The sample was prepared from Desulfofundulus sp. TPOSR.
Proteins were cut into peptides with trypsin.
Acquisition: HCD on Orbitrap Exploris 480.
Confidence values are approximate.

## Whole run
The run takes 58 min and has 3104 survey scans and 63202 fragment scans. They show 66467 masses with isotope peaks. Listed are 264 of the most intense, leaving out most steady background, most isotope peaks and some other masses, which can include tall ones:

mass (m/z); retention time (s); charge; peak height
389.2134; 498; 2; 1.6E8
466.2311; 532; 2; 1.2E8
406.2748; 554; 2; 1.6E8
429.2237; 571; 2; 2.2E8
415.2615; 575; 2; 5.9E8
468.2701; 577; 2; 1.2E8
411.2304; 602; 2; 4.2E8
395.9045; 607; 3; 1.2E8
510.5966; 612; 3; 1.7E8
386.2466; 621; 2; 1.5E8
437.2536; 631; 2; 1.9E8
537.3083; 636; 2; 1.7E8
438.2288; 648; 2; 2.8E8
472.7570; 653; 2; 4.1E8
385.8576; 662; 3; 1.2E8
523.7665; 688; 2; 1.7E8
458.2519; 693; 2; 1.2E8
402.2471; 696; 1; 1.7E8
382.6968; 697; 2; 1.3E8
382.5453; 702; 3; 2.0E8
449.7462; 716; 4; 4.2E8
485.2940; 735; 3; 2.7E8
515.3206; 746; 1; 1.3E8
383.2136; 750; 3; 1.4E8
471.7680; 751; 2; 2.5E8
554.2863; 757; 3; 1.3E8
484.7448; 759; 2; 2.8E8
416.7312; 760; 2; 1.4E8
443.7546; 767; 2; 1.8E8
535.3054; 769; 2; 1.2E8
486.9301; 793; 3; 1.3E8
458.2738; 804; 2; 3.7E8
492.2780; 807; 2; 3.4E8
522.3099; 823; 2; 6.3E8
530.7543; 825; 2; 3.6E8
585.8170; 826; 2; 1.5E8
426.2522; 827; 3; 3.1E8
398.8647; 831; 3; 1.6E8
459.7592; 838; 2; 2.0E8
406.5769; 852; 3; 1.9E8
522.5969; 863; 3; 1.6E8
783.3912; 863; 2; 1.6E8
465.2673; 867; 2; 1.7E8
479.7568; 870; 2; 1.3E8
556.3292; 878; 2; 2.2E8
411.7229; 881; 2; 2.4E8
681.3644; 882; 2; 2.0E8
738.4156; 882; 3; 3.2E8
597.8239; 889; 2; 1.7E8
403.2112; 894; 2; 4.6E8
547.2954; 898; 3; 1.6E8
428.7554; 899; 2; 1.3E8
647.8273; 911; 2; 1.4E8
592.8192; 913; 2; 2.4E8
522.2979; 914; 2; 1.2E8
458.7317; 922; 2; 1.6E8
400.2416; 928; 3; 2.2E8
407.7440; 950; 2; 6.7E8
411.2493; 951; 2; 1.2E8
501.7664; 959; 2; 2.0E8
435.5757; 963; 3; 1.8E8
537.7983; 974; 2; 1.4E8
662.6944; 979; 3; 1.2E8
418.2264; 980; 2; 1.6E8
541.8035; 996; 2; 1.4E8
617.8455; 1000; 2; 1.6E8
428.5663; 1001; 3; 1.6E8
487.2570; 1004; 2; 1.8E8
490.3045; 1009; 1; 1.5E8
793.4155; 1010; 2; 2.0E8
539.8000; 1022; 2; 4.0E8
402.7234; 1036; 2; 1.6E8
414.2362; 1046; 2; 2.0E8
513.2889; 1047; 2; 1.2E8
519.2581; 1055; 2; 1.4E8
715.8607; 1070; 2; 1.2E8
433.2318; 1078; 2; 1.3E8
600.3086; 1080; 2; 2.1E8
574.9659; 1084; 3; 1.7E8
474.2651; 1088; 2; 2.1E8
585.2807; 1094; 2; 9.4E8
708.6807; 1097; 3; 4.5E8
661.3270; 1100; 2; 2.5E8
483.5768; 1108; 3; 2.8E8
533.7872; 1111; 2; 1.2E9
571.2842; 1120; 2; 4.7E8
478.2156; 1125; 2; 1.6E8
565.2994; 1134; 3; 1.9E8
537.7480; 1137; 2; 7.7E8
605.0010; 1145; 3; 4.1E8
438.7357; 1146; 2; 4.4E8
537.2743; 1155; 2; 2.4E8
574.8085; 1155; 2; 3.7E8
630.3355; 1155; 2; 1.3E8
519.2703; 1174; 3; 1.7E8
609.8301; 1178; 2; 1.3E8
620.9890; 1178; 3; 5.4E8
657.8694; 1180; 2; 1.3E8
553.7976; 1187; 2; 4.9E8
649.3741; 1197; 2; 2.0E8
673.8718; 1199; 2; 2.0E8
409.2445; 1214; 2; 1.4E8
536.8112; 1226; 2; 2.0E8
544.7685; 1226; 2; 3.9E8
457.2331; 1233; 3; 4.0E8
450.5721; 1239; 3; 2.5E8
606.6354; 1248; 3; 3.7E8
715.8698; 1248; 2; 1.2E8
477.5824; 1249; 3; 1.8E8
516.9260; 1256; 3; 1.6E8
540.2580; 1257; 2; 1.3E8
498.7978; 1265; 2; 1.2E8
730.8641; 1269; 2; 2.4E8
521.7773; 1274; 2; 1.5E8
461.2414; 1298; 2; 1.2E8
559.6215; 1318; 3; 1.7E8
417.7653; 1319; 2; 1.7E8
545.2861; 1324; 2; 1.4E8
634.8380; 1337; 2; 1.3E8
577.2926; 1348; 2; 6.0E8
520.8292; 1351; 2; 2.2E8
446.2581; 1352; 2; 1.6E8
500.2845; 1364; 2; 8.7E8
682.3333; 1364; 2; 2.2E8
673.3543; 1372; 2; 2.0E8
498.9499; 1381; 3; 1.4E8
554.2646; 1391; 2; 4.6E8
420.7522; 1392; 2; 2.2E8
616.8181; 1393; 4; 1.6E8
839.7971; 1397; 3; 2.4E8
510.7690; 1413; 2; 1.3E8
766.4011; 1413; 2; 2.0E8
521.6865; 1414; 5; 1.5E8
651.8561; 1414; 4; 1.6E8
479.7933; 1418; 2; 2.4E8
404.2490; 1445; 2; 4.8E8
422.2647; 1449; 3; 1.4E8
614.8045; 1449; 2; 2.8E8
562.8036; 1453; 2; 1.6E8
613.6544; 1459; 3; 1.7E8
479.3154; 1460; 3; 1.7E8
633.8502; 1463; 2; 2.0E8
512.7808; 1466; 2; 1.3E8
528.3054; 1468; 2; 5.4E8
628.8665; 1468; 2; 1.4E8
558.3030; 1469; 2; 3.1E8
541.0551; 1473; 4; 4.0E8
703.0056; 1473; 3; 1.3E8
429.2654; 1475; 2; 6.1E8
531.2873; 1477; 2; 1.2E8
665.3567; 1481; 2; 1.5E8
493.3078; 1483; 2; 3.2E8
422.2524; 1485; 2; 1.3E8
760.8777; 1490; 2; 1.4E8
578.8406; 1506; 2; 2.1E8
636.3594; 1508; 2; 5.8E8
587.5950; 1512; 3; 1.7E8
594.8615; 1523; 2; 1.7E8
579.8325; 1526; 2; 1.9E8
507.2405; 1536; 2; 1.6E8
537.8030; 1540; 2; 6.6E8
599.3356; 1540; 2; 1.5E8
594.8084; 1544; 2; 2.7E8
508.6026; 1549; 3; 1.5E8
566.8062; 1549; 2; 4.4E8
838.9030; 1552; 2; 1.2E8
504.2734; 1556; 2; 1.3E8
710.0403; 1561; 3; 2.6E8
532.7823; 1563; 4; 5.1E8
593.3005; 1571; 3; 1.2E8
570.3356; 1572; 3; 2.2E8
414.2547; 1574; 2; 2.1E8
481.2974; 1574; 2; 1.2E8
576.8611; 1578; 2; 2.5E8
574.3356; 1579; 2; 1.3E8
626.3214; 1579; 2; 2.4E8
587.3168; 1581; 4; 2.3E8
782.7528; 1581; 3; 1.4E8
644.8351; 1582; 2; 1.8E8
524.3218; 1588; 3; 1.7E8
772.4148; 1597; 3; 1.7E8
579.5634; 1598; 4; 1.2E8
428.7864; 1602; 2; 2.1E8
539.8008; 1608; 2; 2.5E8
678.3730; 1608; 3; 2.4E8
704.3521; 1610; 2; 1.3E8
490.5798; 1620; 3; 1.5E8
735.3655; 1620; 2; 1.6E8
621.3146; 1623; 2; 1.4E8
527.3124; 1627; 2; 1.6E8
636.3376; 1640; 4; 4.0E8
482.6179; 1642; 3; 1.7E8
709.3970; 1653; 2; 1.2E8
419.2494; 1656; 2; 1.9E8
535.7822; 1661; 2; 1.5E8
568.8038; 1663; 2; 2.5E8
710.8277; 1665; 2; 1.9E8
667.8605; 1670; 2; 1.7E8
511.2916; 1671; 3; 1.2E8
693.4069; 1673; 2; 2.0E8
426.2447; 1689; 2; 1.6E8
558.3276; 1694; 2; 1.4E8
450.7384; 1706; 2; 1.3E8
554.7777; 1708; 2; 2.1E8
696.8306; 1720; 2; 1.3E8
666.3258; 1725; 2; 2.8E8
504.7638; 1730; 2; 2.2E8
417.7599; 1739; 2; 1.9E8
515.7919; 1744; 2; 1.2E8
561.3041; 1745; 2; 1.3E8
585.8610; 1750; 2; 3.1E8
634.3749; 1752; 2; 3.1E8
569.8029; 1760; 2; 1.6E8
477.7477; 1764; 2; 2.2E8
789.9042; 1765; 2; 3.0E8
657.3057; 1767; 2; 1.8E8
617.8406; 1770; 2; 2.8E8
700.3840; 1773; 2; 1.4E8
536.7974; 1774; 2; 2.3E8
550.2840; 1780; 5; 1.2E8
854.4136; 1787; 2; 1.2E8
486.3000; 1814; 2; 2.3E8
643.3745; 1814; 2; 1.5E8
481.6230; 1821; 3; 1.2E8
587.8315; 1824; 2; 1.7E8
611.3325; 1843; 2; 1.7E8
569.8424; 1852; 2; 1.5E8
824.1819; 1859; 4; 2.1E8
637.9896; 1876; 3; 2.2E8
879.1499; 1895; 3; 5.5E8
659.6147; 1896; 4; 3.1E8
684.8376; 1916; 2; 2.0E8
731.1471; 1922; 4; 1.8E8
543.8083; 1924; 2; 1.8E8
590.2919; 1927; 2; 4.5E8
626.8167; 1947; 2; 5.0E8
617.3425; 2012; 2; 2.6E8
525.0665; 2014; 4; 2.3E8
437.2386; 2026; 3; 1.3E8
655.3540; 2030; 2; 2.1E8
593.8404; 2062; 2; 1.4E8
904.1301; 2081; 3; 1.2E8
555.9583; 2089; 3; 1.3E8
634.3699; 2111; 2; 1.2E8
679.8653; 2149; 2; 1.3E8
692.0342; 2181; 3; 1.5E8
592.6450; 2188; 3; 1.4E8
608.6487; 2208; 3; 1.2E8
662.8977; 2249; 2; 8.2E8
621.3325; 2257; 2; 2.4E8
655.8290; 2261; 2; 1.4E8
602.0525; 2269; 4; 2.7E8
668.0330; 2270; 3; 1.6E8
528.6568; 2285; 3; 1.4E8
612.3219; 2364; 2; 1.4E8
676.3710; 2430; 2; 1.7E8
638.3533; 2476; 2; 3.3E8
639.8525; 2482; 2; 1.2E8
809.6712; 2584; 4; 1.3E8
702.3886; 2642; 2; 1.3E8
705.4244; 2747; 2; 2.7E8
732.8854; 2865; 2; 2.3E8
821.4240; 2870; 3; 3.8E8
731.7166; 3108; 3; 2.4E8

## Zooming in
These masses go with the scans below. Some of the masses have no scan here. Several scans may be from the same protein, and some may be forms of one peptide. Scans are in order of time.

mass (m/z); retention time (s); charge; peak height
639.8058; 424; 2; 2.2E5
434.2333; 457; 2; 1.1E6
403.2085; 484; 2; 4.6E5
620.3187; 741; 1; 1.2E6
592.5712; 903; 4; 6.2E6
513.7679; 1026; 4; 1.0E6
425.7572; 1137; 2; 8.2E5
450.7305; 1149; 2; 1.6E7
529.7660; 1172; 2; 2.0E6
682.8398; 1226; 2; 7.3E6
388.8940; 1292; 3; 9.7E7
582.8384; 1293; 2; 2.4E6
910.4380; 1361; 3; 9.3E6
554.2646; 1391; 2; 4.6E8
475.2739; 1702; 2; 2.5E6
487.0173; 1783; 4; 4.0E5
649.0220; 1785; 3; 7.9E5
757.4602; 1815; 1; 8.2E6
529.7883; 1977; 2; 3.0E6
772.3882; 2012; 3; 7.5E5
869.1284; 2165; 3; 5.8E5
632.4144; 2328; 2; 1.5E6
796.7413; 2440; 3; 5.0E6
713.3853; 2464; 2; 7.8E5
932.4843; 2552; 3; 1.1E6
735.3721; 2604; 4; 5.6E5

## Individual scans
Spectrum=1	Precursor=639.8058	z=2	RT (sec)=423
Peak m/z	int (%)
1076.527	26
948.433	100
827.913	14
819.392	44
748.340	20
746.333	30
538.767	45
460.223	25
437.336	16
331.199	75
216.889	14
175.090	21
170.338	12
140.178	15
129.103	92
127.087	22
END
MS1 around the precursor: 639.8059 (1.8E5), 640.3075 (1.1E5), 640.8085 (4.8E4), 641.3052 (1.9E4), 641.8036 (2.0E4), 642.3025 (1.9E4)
First choice: AMKEANSTDPSK 90%
Fragment annotation: 129.10: y1-H2O | 175.09: a2 | 331.20: y3 | 460.22: b4 | 538.77: y10++ | 819.39: y8 | 948.43: y9 | 1076.53: y10

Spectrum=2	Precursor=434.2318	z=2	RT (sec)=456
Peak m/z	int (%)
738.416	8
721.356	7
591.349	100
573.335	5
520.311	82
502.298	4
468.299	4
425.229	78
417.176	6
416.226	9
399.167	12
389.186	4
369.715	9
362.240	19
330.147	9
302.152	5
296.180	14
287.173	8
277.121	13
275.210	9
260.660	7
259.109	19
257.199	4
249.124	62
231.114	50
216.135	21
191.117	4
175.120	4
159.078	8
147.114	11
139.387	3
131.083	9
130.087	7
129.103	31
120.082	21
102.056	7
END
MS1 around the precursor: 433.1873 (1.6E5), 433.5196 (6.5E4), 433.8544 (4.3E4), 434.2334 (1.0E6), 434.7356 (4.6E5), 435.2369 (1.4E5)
First choice: EFASASKK 90%
Fragment annotation: 102.06: a1 | 120.08: imm(F) | 129.10: y1-H2O | 130.09: y1-NH3 | 131.08: int(AS-CO) | 147.11: y1 | 159.08: int(AS) | 216.14: int(SK) | 249.12: a2 | 257.20: y2-H2O | 259.11: b2-H2O | 260.66: y5++ | 275.21: y2 | 277.12: b2 | 287.17: y6-H2O++ | 296.18: y6++ | 330.15: b3-H2O | 362.24: y3 | 369.72: y7++ | 417.18: b4-H2O | 425.23: precursor-H2O++ | 502.30: y5-H2O | 520.31: y5 | 573.34: y6-H2O | 591.35: y6 | 721.36: b7 | 738.42: y7

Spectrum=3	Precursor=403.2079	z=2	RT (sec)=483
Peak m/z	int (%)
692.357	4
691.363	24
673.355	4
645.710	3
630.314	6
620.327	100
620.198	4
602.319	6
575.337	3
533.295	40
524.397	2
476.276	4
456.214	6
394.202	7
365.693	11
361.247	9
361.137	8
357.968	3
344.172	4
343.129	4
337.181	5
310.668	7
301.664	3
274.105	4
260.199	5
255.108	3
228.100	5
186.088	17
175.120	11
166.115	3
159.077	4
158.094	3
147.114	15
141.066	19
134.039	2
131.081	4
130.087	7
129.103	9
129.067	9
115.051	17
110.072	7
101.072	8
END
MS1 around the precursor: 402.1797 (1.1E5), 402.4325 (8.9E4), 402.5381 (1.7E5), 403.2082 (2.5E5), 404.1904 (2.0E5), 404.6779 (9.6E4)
First choice: GGASGDTIK 99%
Fragment annotation: 101.07: int(GA-CO) | 115.05: b2 | 129.07: int(GA) | 129.10: y1-H2O | 130.09: y1-NH3 | 131.08: int(AS-CO) | 141.07: int(AS-H2O) | 147.11: y1 | 158.09: a3 | 159.08: int(AS) | 186.09: b3 | 255.11: b4-H2O | 260.20: y2 | 274.11: int(GDT) | 301.66: y6-H2O++ | 310.67: y6++ | 337.18: y7-H2O++ | 361.14: int(SGDT) | 361.25: y3 | 365.69: y8-H2O++ | 394.20: precursor-H2O++ | 476.28: y4 | 533.30: y5 | 602.32: y6-H2O | 620.33: y6 | 673.36: y7-H2O | 691.36: y7

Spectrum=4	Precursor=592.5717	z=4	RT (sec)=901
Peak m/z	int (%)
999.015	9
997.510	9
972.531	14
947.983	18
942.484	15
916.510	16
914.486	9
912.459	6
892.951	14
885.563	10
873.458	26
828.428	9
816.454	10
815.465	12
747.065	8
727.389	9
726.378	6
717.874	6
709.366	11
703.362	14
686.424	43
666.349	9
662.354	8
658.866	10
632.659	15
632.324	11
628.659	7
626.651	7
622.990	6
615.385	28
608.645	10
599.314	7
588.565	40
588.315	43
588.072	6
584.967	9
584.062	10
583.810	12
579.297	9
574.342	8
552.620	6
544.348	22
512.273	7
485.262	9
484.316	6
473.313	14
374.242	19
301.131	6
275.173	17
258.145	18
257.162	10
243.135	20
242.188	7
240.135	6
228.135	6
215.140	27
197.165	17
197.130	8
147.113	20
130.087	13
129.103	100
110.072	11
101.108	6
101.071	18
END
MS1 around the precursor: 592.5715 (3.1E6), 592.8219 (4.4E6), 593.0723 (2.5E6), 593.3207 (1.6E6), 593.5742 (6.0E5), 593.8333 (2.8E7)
First choice: KIEIVESDHGSKQTEAAAVVQK 99%
Fragment annotation: 101.07: imm(Q) | 101.11: a1 | 110.07: imm(H) | 129.10: y1-H2O | 130.09: y1-NH3 | 147.11: y1 | 215.14: int(IE-CO) | 228.14: int(VQ) | 242.19: b2 | 243.14: int(IE) | 257.16: y2-H2O | 258.15: y2-NH3 | 275.17: y2 | 374.24: y3 | 473.31: y4 | 484.32: b4 | 485.26: y14+++ | 544.35: y5 | 552.62: y16+++ | 584.97: b16+++ | 588.07: precursor-H2O++++ | 588.32: precursor-NH3++++ | 588.57: precursor-NH3++++ isotope | 608.65: b17+++ | 615.39: y6 | 628.66: y18+++ | 632.32: b18+++ | 632.66: b18+++ isotope | 658.87: y13++ | 662.35: b12++ | 666.35: y19+++ | 686.42: y7 | 709.37: y20+++ | 717.87: b13-NH3++ | 726.38: b13++ | 727.39: y14++ | 747.07: y21+++ | 815.47: y8 | 828.43: y16++ | 892.95: y17++ | 912.46: b17++ | 914.49: b8 | 916.51: y9 | 942.48: y18++ | 947.98: b18++ | 997.51: b19++ | 999.02: y19++

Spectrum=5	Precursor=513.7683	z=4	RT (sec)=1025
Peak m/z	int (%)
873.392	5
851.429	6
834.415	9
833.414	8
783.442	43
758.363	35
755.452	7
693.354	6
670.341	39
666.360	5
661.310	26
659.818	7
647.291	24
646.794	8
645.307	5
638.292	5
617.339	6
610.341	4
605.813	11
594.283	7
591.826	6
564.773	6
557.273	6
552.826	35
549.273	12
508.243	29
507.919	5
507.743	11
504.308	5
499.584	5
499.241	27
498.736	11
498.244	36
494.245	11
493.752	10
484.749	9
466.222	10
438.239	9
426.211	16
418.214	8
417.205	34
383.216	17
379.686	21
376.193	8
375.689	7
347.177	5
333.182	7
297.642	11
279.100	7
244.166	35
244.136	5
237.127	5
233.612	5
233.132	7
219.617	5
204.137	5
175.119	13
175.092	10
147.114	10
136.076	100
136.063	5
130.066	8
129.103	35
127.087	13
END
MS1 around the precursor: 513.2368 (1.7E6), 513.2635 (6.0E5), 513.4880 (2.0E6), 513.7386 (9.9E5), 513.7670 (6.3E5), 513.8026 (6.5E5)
First choice: AMKEANSTDPSKFKDALAK 90%
Fragment annotation: 129.10: y1-H2O | 147.11: y1 | 175.09: a2 | 417.21: b8++ | 504.31: y9++ | 552.83: y10++ | 610.34: y11++ | 617.34: y17+++ | 645.31: b6

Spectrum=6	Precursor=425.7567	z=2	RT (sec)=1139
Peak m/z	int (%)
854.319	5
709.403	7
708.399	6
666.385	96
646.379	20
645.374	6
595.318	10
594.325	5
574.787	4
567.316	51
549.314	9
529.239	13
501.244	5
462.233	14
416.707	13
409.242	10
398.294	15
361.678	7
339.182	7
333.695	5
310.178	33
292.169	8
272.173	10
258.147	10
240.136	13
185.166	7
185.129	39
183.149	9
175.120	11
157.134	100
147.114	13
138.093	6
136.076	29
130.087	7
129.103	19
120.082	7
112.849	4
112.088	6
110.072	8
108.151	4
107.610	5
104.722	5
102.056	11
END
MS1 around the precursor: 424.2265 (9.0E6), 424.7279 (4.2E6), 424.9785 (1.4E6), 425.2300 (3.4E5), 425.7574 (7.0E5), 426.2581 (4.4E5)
First choice: ALVGTVYK 98%
Fragment annotation: 129.10: y1-H2O | 130.09: y1-NH3 | 136.08: imm(Y) | 147.11: y1 | 157.13: a2 | 185.13: b2 | 240.14: int(VGT-H2O) | 258.15: int(VGT) | 292.17: y2-H2O | 310.18: y2 | 333.70: y6++ | 409.24: y3 | 549.31: y5-H2O | 567.32: y5 | 666.39: y6

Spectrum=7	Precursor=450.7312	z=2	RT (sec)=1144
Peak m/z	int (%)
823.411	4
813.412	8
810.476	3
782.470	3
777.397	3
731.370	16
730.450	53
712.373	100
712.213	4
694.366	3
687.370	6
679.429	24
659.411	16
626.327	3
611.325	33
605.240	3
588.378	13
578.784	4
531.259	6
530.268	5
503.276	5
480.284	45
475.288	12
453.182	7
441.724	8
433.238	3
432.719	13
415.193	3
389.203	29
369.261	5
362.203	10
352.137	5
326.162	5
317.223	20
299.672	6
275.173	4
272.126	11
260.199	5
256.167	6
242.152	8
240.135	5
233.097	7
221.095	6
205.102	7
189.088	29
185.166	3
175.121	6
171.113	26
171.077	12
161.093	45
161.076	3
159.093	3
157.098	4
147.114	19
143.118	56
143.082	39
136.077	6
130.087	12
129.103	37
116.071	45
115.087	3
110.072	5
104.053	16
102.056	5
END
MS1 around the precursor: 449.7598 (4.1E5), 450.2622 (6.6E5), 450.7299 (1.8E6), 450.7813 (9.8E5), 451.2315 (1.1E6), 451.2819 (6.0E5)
First choice: STTMYGLK 99%
Fragment annotation: 104.05: imm(M) | 129.10: y1-H2O | 130.09: y1-NH3 | 136.08: imm(Y) | 143.12: int(GL-CO) | 147.11: y1 | 161.09: a2 | 171.08: b2-H2O | 171.11: int(GL) | 189.09: b2 | 205.10: int(TM-CO) | 221.10: int(YG) | 233.10: int(TM) | 260.20: y2 | 272.13: b3-H2O | 317.22: y3 | 352.14: int(MYG) | 441.72: precursor-H2O++ | 453.18: int(TMYG) | 480.28: y4 | 611.33: y5 | 694.37: y6-H2O | 712.37: y6

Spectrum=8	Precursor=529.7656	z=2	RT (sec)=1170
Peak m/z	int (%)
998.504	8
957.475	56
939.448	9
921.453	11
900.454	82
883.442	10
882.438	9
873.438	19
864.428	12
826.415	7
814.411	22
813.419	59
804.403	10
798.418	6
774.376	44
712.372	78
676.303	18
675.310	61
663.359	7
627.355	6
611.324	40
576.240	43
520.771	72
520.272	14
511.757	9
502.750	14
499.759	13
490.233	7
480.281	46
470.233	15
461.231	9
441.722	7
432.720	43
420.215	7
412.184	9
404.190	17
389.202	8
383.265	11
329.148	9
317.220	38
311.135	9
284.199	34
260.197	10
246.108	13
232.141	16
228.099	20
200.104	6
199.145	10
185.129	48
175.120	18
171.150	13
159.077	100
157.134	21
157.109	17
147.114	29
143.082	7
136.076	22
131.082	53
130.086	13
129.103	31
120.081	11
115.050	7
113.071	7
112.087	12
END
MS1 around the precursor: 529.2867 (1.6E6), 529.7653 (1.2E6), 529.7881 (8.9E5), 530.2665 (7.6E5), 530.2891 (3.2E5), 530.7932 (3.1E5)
Against scan 7, the neutral mass is about 158.07 Da heavier. Recurring here: that scan's y1, y2, y3, y4, y5 and y6.
First choice: TGSTTMYGLK 99%
Fragment annotation: 129.10: y1-H2O | 130.09: y1-NH3 | 131.08: a2 | 136.08: imm(Y) | 147.11: y1 | 159.08: b2 | 228.10: b3-H2O | 246.11: b3 | 260.20: y2 | 317.22: y3 | 329.15: b4-H2O | 441.72: y8-H2O++ | 470.23: y9-H2O++ | 480.28: y4 | 611.32: y5 | 712.37: y6 | 813.42: y7 | 882.44: y8-H2O | 900.45: y8 | 957.48: y9

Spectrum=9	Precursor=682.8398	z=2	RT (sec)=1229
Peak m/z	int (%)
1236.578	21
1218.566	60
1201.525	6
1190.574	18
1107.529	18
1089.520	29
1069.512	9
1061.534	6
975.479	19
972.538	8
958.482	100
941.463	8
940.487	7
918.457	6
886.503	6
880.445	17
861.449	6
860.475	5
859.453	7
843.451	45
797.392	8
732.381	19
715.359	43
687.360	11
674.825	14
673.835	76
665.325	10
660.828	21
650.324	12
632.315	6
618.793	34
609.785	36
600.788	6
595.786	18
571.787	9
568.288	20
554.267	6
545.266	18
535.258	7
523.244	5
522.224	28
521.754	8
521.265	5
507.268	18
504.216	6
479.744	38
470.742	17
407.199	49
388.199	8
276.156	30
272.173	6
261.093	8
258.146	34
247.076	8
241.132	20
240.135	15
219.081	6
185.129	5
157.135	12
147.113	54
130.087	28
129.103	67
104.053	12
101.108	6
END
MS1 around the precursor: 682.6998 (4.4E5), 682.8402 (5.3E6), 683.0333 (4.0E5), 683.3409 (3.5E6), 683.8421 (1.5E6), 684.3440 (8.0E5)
First choice: TRFYFKDMEK 99%
Fragment annotation: 101.11: imm(K) | 104.05: imm(M) | 129.10: y1-H2O | 130.09: y1-NH3 | 147.11: y1 | 219.08: int(DM-CO) | 241.13: b2-NH3 | 247.08: int(DM) | 258.15: y2-H2O | 261.09: int(ME) | 276.16: y2 | 388.20: b3-NH3 | 407.20: y3 | 470.74: b7-H2O++ | 479.74: b7++ | 504.22: y4-H2O | 522.22: y4 | 545.27: b8++ | 554.27: y8++ | 568.29: b4 | 600.79: b9-H2O++ | 609.79: b9++ | 632.32: y9++ | 650.32: y5 | 673.84: precursor-H2O++ | 687.36: a5 | 715.36: b5 | 797.39: y6 | 843.45: b6 | 941.46: b7-NH3 | 958.48: b7 | 1061.53: a8 | 1089.52: b8 | 1107.53: y8 | 1190.57: a9 | 1201.53: b9-NH3 | 1218.57: b9

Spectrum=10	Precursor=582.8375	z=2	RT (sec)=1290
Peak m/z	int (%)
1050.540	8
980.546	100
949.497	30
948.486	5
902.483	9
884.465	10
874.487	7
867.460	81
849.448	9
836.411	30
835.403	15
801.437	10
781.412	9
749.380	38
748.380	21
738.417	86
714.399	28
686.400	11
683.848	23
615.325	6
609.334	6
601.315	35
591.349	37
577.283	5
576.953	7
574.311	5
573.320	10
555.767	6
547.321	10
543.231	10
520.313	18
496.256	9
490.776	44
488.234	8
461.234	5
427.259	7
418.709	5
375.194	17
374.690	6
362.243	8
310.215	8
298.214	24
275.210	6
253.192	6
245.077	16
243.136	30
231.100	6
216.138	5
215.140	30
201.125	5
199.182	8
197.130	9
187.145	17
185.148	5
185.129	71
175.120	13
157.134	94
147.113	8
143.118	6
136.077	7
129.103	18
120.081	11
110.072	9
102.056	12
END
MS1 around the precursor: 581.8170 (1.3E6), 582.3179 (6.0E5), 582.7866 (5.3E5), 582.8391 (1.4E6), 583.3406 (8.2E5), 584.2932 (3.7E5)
Against scan 2, the neutral mass is about 297.21 Da heavier. Shared peaks include that scan's y1, y2, y3, y5, y6 and y7.
First choice: AILEFASASKK 99%
Fragment annotation: 102.06: imm(E) | 120.08: imm(F) | 129.10: y1-H2O | 147.11: y1 | 157.13: a2 | 185.13: b2 | 215.14: int(LE-CO) | 243.14: int(LE) | 275.21: y2 | 298.21: b3 | 362.24: y3 | 427.26: b4 | 490.78: y9++ | 520.31: y5 | 547.32: y10++ | 591.35: y6 | 738.42: y7 | 849.45: y8-H2O | 867.46: y8 | 980.55: y9

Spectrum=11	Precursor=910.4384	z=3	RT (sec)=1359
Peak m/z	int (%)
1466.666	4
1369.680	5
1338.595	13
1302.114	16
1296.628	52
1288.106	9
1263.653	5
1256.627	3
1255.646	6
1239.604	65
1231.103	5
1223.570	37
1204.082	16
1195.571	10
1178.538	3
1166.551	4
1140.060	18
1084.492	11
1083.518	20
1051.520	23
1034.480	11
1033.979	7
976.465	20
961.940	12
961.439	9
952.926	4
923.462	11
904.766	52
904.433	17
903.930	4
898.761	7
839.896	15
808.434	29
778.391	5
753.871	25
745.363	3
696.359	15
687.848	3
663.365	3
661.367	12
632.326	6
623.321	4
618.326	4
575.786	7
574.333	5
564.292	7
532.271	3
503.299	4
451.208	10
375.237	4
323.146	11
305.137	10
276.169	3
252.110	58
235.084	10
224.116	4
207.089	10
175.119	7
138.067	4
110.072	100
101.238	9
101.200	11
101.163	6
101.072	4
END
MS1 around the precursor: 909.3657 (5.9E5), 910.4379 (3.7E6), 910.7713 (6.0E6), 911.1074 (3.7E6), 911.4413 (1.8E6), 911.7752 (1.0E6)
First choice: HNAQIVDKES[+27.9949]IQDGDQDFSAQVTR 85%
Fragment annotation: 101.07: imm(Q) | 110.07: imm(H) | 175.12: y1 | 224.12: a2 | 235.08: b2-NH3 | 252.11: b2 | 276.17: y2 | 305.14: b3-H2O | 323.15: b3 | 375.24: y3 | 451.21: b4 | 503.30: y4 | 564.29: b5 | 574.33: y5 | 575.79: b10++ | 623.32: b11-H2O++ | 632.33: b11++ | 661.37: y6 | 663.37: b6 | 687.85: b12-NH3++ | 696.36: b12++ | 745.36: b13-NH3++ | 753.87: b13++ | 778.39: b7 | 808.43: y7 | 839.90: b15++ | 903.93: b16++ | 904.43: precursor-H2O+++ | 904.77: precursor-NH3+++ | 923.46: y8 | 952.93: b17-NH3++ | 961.44: b17++ | 961.94: b17++ isotope | 976.47: y17++ | 1033.98: y18++ | 1034.48: y9-NH3 | 1051.52: y9 | 1083.52: y19++ | 1140.06: y20++ | 1166.55: y10 | 1195.57: y21-NH3++ | 1204.08: y21++ | 1223.57: y11 | 1231.10: y22-NH3++ | 1239.60: y22++ | 1263.65: b11 | 1288.11: y23-NH3++ | 1296.63: y23++ | 1338.60: y12 | 1466.67: y13

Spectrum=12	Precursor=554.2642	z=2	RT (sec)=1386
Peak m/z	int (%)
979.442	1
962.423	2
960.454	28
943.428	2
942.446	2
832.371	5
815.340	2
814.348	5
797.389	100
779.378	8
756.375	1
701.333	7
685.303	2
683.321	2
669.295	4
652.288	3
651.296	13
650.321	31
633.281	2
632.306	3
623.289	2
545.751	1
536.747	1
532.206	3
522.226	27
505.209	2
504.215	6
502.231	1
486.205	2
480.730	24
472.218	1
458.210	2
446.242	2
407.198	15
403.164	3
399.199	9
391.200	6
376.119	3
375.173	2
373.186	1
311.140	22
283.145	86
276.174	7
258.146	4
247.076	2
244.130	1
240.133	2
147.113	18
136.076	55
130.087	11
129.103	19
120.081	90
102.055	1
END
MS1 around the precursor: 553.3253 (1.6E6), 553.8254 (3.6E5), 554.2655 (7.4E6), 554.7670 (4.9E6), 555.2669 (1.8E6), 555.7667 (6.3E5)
Compared with scan 9, the neutral mass is about 257.15 Da lighter. Shared peaks include scan 9's y1, y3, y4, y5 and y6. Shifted by that mass: that scan's b4 to 311.14 (b2 here), b5 to 458.21 (b3 here), b7 to 701.33 (b5 here), b8 to 832.37 (b6 here).
First choice: FYFKDMEK 99%
Fragment annotation: 102.06: imm(E) | 120.08: imm(F) | 129.10: y1-H2O | 130.09: y1-NH3 | 136.08: imm(Y) | 147.11: y1 | 244.13: int(KD) | 247.08: int(DM) | 258.15: y2-H2O | 276.17: int(FK) | 283.15: a2 | 311.14: b2 | 375.17: int(KDM) | 376.12: int(DME) | 391.20: int(FKD) | 399.20: y6++ | 407.20: y3 | 458.21: b3 | 472.22: y7-NH3++ | 480.73: y7++ | 504.22: y4-H2O | 522.23: y4 | 545.75: precursor-NH3++ | 632.31: y5-H2O | 650.32: y5 | 683.32: b5-H2O | 701.33: b5 | 779.38: y6-H2O | 797.39: y6 | 815.34: b6-NH3 | 832.37: b6 | 942.45: y7-H2O | 943.43: y7-NH3 | 960.45: y7

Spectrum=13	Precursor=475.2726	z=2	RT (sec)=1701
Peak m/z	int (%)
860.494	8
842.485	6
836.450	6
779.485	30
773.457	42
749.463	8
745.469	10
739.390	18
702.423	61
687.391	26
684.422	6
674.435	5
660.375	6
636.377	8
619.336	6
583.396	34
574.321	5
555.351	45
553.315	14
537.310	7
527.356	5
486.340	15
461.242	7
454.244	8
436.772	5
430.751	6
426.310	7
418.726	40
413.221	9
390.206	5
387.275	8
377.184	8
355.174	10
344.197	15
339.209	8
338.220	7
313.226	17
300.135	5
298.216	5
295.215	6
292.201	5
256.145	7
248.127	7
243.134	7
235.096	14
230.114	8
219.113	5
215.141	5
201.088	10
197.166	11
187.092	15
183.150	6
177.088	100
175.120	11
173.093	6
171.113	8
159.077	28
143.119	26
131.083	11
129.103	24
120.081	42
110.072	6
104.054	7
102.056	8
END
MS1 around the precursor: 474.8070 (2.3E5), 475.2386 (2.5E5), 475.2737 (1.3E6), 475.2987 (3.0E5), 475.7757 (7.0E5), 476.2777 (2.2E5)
First choice: KAILEFASA 99%
Fragment annotation: 102.06: imm(E) | 120.08: imm(F) | 159.08: y2-H2O | 177.09: y2 | 215.14: int(LE-CO) | 219.11: int(FA) | 230.11: y3-H2O | 243.13: int(LE) | 248.13: y3 | 295.22: b3-H2O | 298.22: int(AIL) | 313.23: b3 | 377.18: y4-H2O | 390.21: int(LEF) | 426.31: b4 | 430.75: b8++ | 461.24: int(LEFA) | 527.36: a5 | 555.35: b5 | 702.42: b6 | 745.47: a7 | 773.46: b7 | 842.49: b8-H2O | 860.49: b8

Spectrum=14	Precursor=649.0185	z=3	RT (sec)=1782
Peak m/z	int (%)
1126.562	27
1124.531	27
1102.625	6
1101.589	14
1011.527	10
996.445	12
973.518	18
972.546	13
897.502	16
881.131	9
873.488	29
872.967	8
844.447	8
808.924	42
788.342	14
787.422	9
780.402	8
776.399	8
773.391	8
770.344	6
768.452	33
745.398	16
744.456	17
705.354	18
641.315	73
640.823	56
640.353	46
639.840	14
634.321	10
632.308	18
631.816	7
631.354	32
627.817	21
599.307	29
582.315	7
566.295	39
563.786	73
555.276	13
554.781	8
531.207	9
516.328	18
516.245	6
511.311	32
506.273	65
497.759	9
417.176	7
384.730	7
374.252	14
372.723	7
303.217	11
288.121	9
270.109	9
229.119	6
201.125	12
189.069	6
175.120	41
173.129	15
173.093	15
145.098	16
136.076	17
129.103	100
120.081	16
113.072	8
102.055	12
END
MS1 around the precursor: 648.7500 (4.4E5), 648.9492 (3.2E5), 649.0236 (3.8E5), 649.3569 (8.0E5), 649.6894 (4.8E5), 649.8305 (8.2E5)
First choice: SLKPGDFVEVELDGGRVK 99%
Fragment annotation: 102.06: imm(E) | 120.08: imm(F) | 129.10: y1-H2O | 173.13: a2 | 201.13: b2 | 372.72: y7++ | 516.33: y5 | 582.32: y16+++ | 631.35: y6 | 745.40: b7 | 808.92: y15++ | 844.45: b8 | 872.97: y16++ | 873.49: y8 | 972.55: y9 | 973.52: b9 | 1101.59: y10

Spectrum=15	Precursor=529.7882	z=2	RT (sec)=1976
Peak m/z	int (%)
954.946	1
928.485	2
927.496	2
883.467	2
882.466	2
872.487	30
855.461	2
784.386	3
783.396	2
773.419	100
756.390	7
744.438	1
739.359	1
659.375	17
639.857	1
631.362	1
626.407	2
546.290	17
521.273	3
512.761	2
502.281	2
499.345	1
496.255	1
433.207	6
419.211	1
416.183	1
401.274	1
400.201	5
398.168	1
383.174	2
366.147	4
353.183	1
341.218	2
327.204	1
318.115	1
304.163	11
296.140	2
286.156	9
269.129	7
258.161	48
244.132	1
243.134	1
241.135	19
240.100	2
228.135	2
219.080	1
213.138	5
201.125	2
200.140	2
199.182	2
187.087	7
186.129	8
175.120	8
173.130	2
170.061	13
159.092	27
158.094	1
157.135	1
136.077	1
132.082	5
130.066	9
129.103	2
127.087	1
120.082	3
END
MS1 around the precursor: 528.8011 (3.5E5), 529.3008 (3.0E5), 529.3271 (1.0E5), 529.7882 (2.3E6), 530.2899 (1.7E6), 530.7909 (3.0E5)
First choice: WVNLLEER 99%
Fragment annotation: 158.09: y1-NH3 | 159.09: imm(W) | 175.12: y1 | 200.14: int(NL-CO) | 228.14: int(NL) | 243.13: int(LE) | 258.16: a2 | 286.16: b2 | 304.16: y2 | 327.20: int(VNL) | 341.22: int(NLL) | 383.17: b3-NH3 | 400.20: b3 | 416.18: y3-NH3 | 433.21: y3 | 496.26: b4-NH3 | 521.27: precursor-NH3++ | 546.29: y4 | 659.38: y5 | 756.39: y6-NH3 | 773.42: y6 | 855.46: y7-NH3 | 872.49: y7

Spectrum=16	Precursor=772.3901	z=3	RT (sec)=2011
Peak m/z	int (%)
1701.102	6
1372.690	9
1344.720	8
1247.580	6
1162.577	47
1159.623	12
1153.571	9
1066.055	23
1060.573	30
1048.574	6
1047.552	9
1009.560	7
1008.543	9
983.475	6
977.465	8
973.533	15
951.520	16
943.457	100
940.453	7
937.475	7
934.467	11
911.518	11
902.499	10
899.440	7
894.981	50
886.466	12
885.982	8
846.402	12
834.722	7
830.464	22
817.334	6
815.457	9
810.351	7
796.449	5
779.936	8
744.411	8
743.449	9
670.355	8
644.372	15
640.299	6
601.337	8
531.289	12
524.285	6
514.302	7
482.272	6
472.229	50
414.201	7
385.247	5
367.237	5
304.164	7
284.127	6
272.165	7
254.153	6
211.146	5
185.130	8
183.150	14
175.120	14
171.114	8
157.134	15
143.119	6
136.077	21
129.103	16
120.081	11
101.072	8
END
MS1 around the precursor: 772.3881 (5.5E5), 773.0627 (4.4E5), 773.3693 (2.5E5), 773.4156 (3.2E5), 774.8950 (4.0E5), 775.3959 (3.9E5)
First choice: GDRVEITYLDPIPGEIQDER 90%
Fragment annotation: 101.07: imm(Q) | 136.08: imm(Y) | 175.12: y1 | 284.13: int(PGE) | 304.16: y2 | 472.23: y8++ | 524.29: b9++ | 640.30: int(PGEIQD) | 670.36: b6 | 846.40: y7 | 934.47: b8 | 943.46: y8 | 1047.55: b9 | 1162.58: b10

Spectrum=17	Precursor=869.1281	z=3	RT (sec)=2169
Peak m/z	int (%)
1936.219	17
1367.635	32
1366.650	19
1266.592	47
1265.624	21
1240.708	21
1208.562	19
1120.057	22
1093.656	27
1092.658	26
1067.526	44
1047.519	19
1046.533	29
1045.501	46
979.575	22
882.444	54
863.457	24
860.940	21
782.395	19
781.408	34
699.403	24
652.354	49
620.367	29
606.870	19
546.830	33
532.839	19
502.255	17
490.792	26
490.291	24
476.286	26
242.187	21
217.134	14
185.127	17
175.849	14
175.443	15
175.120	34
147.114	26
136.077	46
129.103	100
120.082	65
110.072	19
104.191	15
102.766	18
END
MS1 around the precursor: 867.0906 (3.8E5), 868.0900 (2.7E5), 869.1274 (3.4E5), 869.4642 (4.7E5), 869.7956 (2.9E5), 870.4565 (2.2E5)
First choice: none found

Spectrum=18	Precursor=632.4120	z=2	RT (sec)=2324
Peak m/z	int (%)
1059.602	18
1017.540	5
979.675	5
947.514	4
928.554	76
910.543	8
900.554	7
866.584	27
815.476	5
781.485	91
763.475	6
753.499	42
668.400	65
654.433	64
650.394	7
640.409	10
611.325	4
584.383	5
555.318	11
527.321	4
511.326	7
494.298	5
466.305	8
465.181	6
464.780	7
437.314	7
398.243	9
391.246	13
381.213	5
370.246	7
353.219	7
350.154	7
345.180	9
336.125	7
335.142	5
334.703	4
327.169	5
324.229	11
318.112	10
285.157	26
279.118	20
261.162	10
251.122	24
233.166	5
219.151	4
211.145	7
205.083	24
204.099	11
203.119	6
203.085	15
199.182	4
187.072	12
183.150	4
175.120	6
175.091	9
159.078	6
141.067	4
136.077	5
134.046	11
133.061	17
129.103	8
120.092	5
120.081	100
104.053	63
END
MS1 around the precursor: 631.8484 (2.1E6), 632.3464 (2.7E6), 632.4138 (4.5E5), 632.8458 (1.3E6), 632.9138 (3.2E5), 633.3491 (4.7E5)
First choice: LGNLLVPAVVLR 90%
Fragment annotation: 175.12: y1 | 285.16: b3 | 370.25: y3-NH3 | 381.21: b4-NH3 | 398.24: b4 | 494.30: b5-NH3 | 511.33: b5 | 654.43: y6 | 753.50: y7 | 866.58: y8 | 979.68: y9

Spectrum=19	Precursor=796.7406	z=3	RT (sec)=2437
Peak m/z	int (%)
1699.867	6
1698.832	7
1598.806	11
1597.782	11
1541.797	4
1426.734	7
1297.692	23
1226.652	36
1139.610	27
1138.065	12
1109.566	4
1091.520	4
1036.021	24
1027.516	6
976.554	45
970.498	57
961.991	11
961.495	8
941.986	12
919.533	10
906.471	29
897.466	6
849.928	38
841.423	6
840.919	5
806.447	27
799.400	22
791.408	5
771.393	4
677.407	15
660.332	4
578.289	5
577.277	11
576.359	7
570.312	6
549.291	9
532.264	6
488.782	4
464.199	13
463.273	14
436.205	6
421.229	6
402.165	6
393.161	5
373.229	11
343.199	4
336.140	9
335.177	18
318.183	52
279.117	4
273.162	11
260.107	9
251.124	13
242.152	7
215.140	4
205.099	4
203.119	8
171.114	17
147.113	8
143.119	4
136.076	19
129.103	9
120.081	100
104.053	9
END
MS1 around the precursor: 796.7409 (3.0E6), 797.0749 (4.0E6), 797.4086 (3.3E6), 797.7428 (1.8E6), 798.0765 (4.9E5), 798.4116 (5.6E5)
First choice: IGFMGALTGNEASYGIETLKGMK 99%
Fragment annotation: 104.05: imm(M) | 120.08: imm(F) | 129.10: y1-H2O | 136.08: imm(Y) | 143.12: a2 | 147.11: y1 | 171.11: b2 | 205.10: int(GF) | 215.14: int(LT) | 242.15: int(GAL) | 251.12: int(FM-CO) | 260.11: int(MGA) | 279.12: int(FM) | 318.18: b3 | 335.18: y3 | 336.14: int(GFM) | 343.20: int(GALT) | 393.16: int(GFMG) | 402.17: int(TGNE) | 463.27: y4 | 488.78: y9++ | 549.29: a6 | 570.31: y10++ | 576.36: y5 | 577.28: b6 | 677.41: y6 | 791.41: b8 | 799.40: y15++ | 806.45: y7 | 840.92: y16-H2O++ | 841.42: y16-NH3++ | 849.93: y16++ | 897.47: y17-H2O++ | 906.47: y17++ | 919.53: y8 | 941.99: y18++ | 961.50: y19-H2O++ | 961.99: y19-NH3++ | 970.50: y19++ | 976.55: y9 | 1027.52: b20++ | 1036.02: y20++ | 1091.52: b11 | 1109.57: y21++ | 1138.07: y22++ | 1139.61: y10 | 1226.65: y11 | 1297.69: y12 | 1426.73: y13 | 1597.78: y15 | 1698.83: y16

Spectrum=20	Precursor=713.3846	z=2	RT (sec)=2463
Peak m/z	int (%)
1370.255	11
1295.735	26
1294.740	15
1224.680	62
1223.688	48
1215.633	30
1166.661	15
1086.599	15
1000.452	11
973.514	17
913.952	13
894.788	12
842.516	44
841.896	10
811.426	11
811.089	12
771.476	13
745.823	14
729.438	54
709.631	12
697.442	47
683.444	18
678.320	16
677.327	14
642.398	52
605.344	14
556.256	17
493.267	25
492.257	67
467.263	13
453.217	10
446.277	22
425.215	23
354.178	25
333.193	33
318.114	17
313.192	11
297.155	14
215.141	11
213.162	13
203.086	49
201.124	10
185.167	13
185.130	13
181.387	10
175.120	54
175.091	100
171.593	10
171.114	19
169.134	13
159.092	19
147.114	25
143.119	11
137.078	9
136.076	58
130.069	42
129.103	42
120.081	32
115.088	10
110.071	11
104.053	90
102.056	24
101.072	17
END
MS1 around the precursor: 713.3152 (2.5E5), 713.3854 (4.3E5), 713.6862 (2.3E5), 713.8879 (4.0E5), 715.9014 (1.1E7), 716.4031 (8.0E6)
First choice: MAGGD[-18.0106]GLLSPVLWK 85%
Fragment annotation: 104.05: imm(M) | 129.10: y1-H2O | 147.11: y1 | 159.09: imm(W) | 175.09: a2 | 203.09: b2 | 333.19: y2 | 446.28: y3 | 642.40: y5 | 729.44: y6 | 842.52: y7 | 1166.66: y11 | 1223.69: y12

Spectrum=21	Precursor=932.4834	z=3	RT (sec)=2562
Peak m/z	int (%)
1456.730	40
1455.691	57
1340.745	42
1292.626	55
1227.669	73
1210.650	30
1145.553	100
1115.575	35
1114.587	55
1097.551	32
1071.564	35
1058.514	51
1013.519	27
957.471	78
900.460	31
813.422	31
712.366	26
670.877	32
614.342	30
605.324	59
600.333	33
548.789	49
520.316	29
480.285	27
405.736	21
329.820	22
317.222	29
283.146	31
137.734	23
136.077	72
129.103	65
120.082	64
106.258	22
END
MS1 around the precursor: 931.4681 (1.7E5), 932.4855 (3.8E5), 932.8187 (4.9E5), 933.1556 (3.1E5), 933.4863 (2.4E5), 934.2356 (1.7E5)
Compared with scan 8, this peptide measures about 1736.91 Da heavier. Shared peaks include scan 8's y3, y4, y6, y7, y8 and y9.
First choice: KAASELINEGTLIYFSTGSTTMYGLK 99%
Fragment annotation: 120.08: imm(F) | 129.10: y1-H2O | 136.08: imm(Y) | 317.22: y3 | 480.29: y4 | 548.79: b11-H2O++ | 600.33: b6 | 605.32: b12-H2O++ | 614.34: b12++ | 670.88: b13++ | 712.37: y6 | 813.42: y7 | 900.46: y8 | 957.47: y9 | 1013.52: b10 | 1058.51: y10 | 1097.55: b11-NH3 | 1114.59: b11 | 1145.55: y11 | 1210.65: b12-NH3 | 1227.67: b12 | 1292.63: y12 | 1340.75: b13 | 1455.69: y13

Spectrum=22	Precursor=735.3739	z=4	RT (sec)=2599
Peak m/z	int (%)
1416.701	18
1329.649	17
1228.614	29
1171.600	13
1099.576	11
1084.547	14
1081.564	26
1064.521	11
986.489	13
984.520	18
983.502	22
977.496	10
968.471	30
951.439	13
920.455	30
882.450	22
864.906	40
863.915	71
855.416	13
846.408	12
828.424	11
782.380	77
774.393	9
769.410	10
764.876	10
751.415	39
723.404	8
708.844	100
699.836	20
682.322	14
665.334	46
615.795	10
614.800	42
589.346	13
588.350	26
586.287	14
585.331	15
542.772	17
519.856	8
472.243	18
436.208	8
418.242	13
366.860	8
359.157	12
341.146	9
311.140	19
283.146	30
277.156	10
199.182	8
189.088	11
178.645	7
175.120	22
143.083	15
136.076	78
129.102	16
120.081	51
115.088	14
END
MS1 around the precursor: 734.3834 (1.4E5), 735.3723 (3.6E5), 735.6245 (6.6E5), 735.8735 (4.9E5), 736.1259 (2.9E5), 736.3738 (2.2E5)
First choice: AASELINEGTLIYFSTGSTTMYGLKDR 99%
Fragment annotation: 115.09: a2 | 120.08: imm(F) | 136.08: imm(Y) | 143.08: b2 | 175.12: y1 | 189.09: int(ST) | 277.16: int(IY) | 283.15: int(YF-CO) | 311.14: int(YF) | 341.15: b4-H2O | 359.16: b4 | 418.24: y3 | 472.24: b5 | 542.77: y9++ | 585.33: b6 | 586.29: y10++ | 588.35: y5 | 614.80: y11++ | 665.33: y12++ | 699.84: y13-H2O++ | 708.84: y13++ | 751.42: y6 | 782.38: y14++ | 828.42: b8 | 855.42: y15-NH3++ | 863.92: y15++ | 882.45: y7 | 920.46: y16++ | 968.47: b10-H2O | 983.50: y8 | 986.49: b10 | 1081.56: b11-H2O | 1084.55: y9 | 1099.58: b11 | 1171.60: y10 | 1228.61: y11 | 1329.65: y12 | 1416.70: y13

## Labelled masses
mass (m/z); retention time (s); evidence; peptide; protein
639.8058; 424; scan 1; AMKEANSTDPSK; a variant or close relative of Branched-chain amino acid transport system substrate-binding protein (A0A1M6ADM6)
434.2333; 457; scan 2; EFASASKK; Dissimilatory sulfite reductase D (DsrD) (A0A1M6DA61)
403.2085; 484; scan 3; GGASGDTIK; Branched-chain amino acid transport system substrate-binding protein (A0A1M6ADM6)
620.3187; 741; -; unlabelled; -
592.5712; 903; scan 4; KIEIVESDHGSKQTEAAAVVQK; Branched-chain amino acid transport system substrate-binding protein (A0A1M6ADM6)
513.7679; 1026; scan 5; AMKEANSTDPSKFKDALAK; a variant or close relative of Branched-chain amino acid transport system substrate-binding protein (A0A1M6ADM6)
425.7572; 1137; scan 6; ALVGTVYK; tRNA 2-selenouridine synthase (A0A1M6B7S0)
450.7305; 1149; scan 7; STTMYGLK; Dissimilatory sulfite reductase D (DsrD) (A0A1M6DA61)
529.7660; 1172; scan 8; TGSTTMYGLK; Dissimilatory sulfite reductase D (DsrD) (A0A1M6DA61)
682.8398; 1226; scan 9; TRFYFKDMEK; Dissimilatory sulfite reductase D (DsrD) (A0A1M6DA61)
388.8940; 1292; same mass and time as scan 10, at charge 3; AILEFASASKK; Dissimilatory sulfite reductase D (DsrD) (A0A1M6DA61)
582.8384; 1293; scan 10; AILEFASASKK; Dissimilatory sulfite reductase D (DsrD) (A0A1M6DA61)
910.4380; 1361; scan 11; HNAQIVDKES[+27.9949]IQDGDQDFSAQVTR; Branched-chain amino acid transport system substrate-binding protein (A0A1M6ADM6)
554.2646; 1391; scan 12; FYFKDMEK; Dissimilatory sulfite reductase D (DsrD) (A0A1M6DA61)
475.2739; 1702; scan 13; KAILEFASA; Dissimilatory sulfite reductase D (DsrD) (A0A1M6DA61)
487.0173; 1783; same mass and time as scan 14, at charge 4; SLKPGDFVEVELDGGRVK; S-layer homology domain-containing protein (A0A1M6FQG8)
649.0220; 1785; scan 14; SLKPGDFVEVELDGGRVK; S-layer homology domain-containing protein (A0A1M6FQG8)
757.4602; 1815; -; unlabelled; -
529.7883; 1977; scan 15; WVNLLEER; S-layer homology domain-containing protein (A0A1M6FQG8)
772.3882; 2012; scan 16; GDRVEITYLDPIPGEIQDER; S-layer homology domain-containing protein (A0A1M6FQG8)
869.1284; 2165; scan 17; unlabelled; -
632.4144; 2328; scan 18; LGNLLVPAVVLR; tRNA 2-selenouridine synthase (A0A1M6B7S0)
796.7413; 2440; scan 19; IGFMGALTGNEASYGIETLKGMK; Branched-chain amino acid transport system substrate-binding protein (A0A1M6ADM6)
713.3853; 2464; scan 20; MAGGD[-18.0106]GLLSPVLWK; Branched-chain amino acid transport system substrate-binding protein (A0A1M6ADM6)
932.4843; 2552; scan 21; KAASELINEGTLIYFSTGSTTMYGLK; Dissimilatory sulfite reductase D (DsrD) (A0A1M6DA61)
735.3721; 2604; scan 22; AASELINEGTLIYFSTGSTTMYGLKDR; Dissimilatory sulfite reductase D (DsrD) (A0A1M6DA61)

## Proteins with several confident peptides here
- Scans 1, 3, 4, 5, 11, 19 and 20: 7 peptides of Branched-chain amino acid transport system substrate-binding protein (SAMN02745219_00112, A0A1M6ADM6, Desulfofundulus thermosubterraneus) or of its close relatives.
- Scans 2, 7, 8, 9, 10, 12, 13, 21 and 22: 9 peptides of Dissimilatory sulfite reductase D (DsrD) (SAMN02745219_00874, A0A1M6DA61, Desulfofundulus thermosubterraneus). These scans cover residues 6-27 and 43-70 of its 78 residues.
- Scans 6 and 18: 2 peptides of tRNA 2-selenouridine synthase (SAMN02745219_00338, A0A1M6B7S0, Desulfofundulus thermosubterraneus). These scans cover residues 47-54 and 220-231 of its 376 residues.
- Scans 14, 15 and 16: 3 peptides of S-layer homology domain-containing protein (SAMN02745219_01513, A0A1M6FQG8, Desulfofundulus thermosubterraneus). These scans cover residues 311-318, 373-390 and 449-468 of its 554 residues.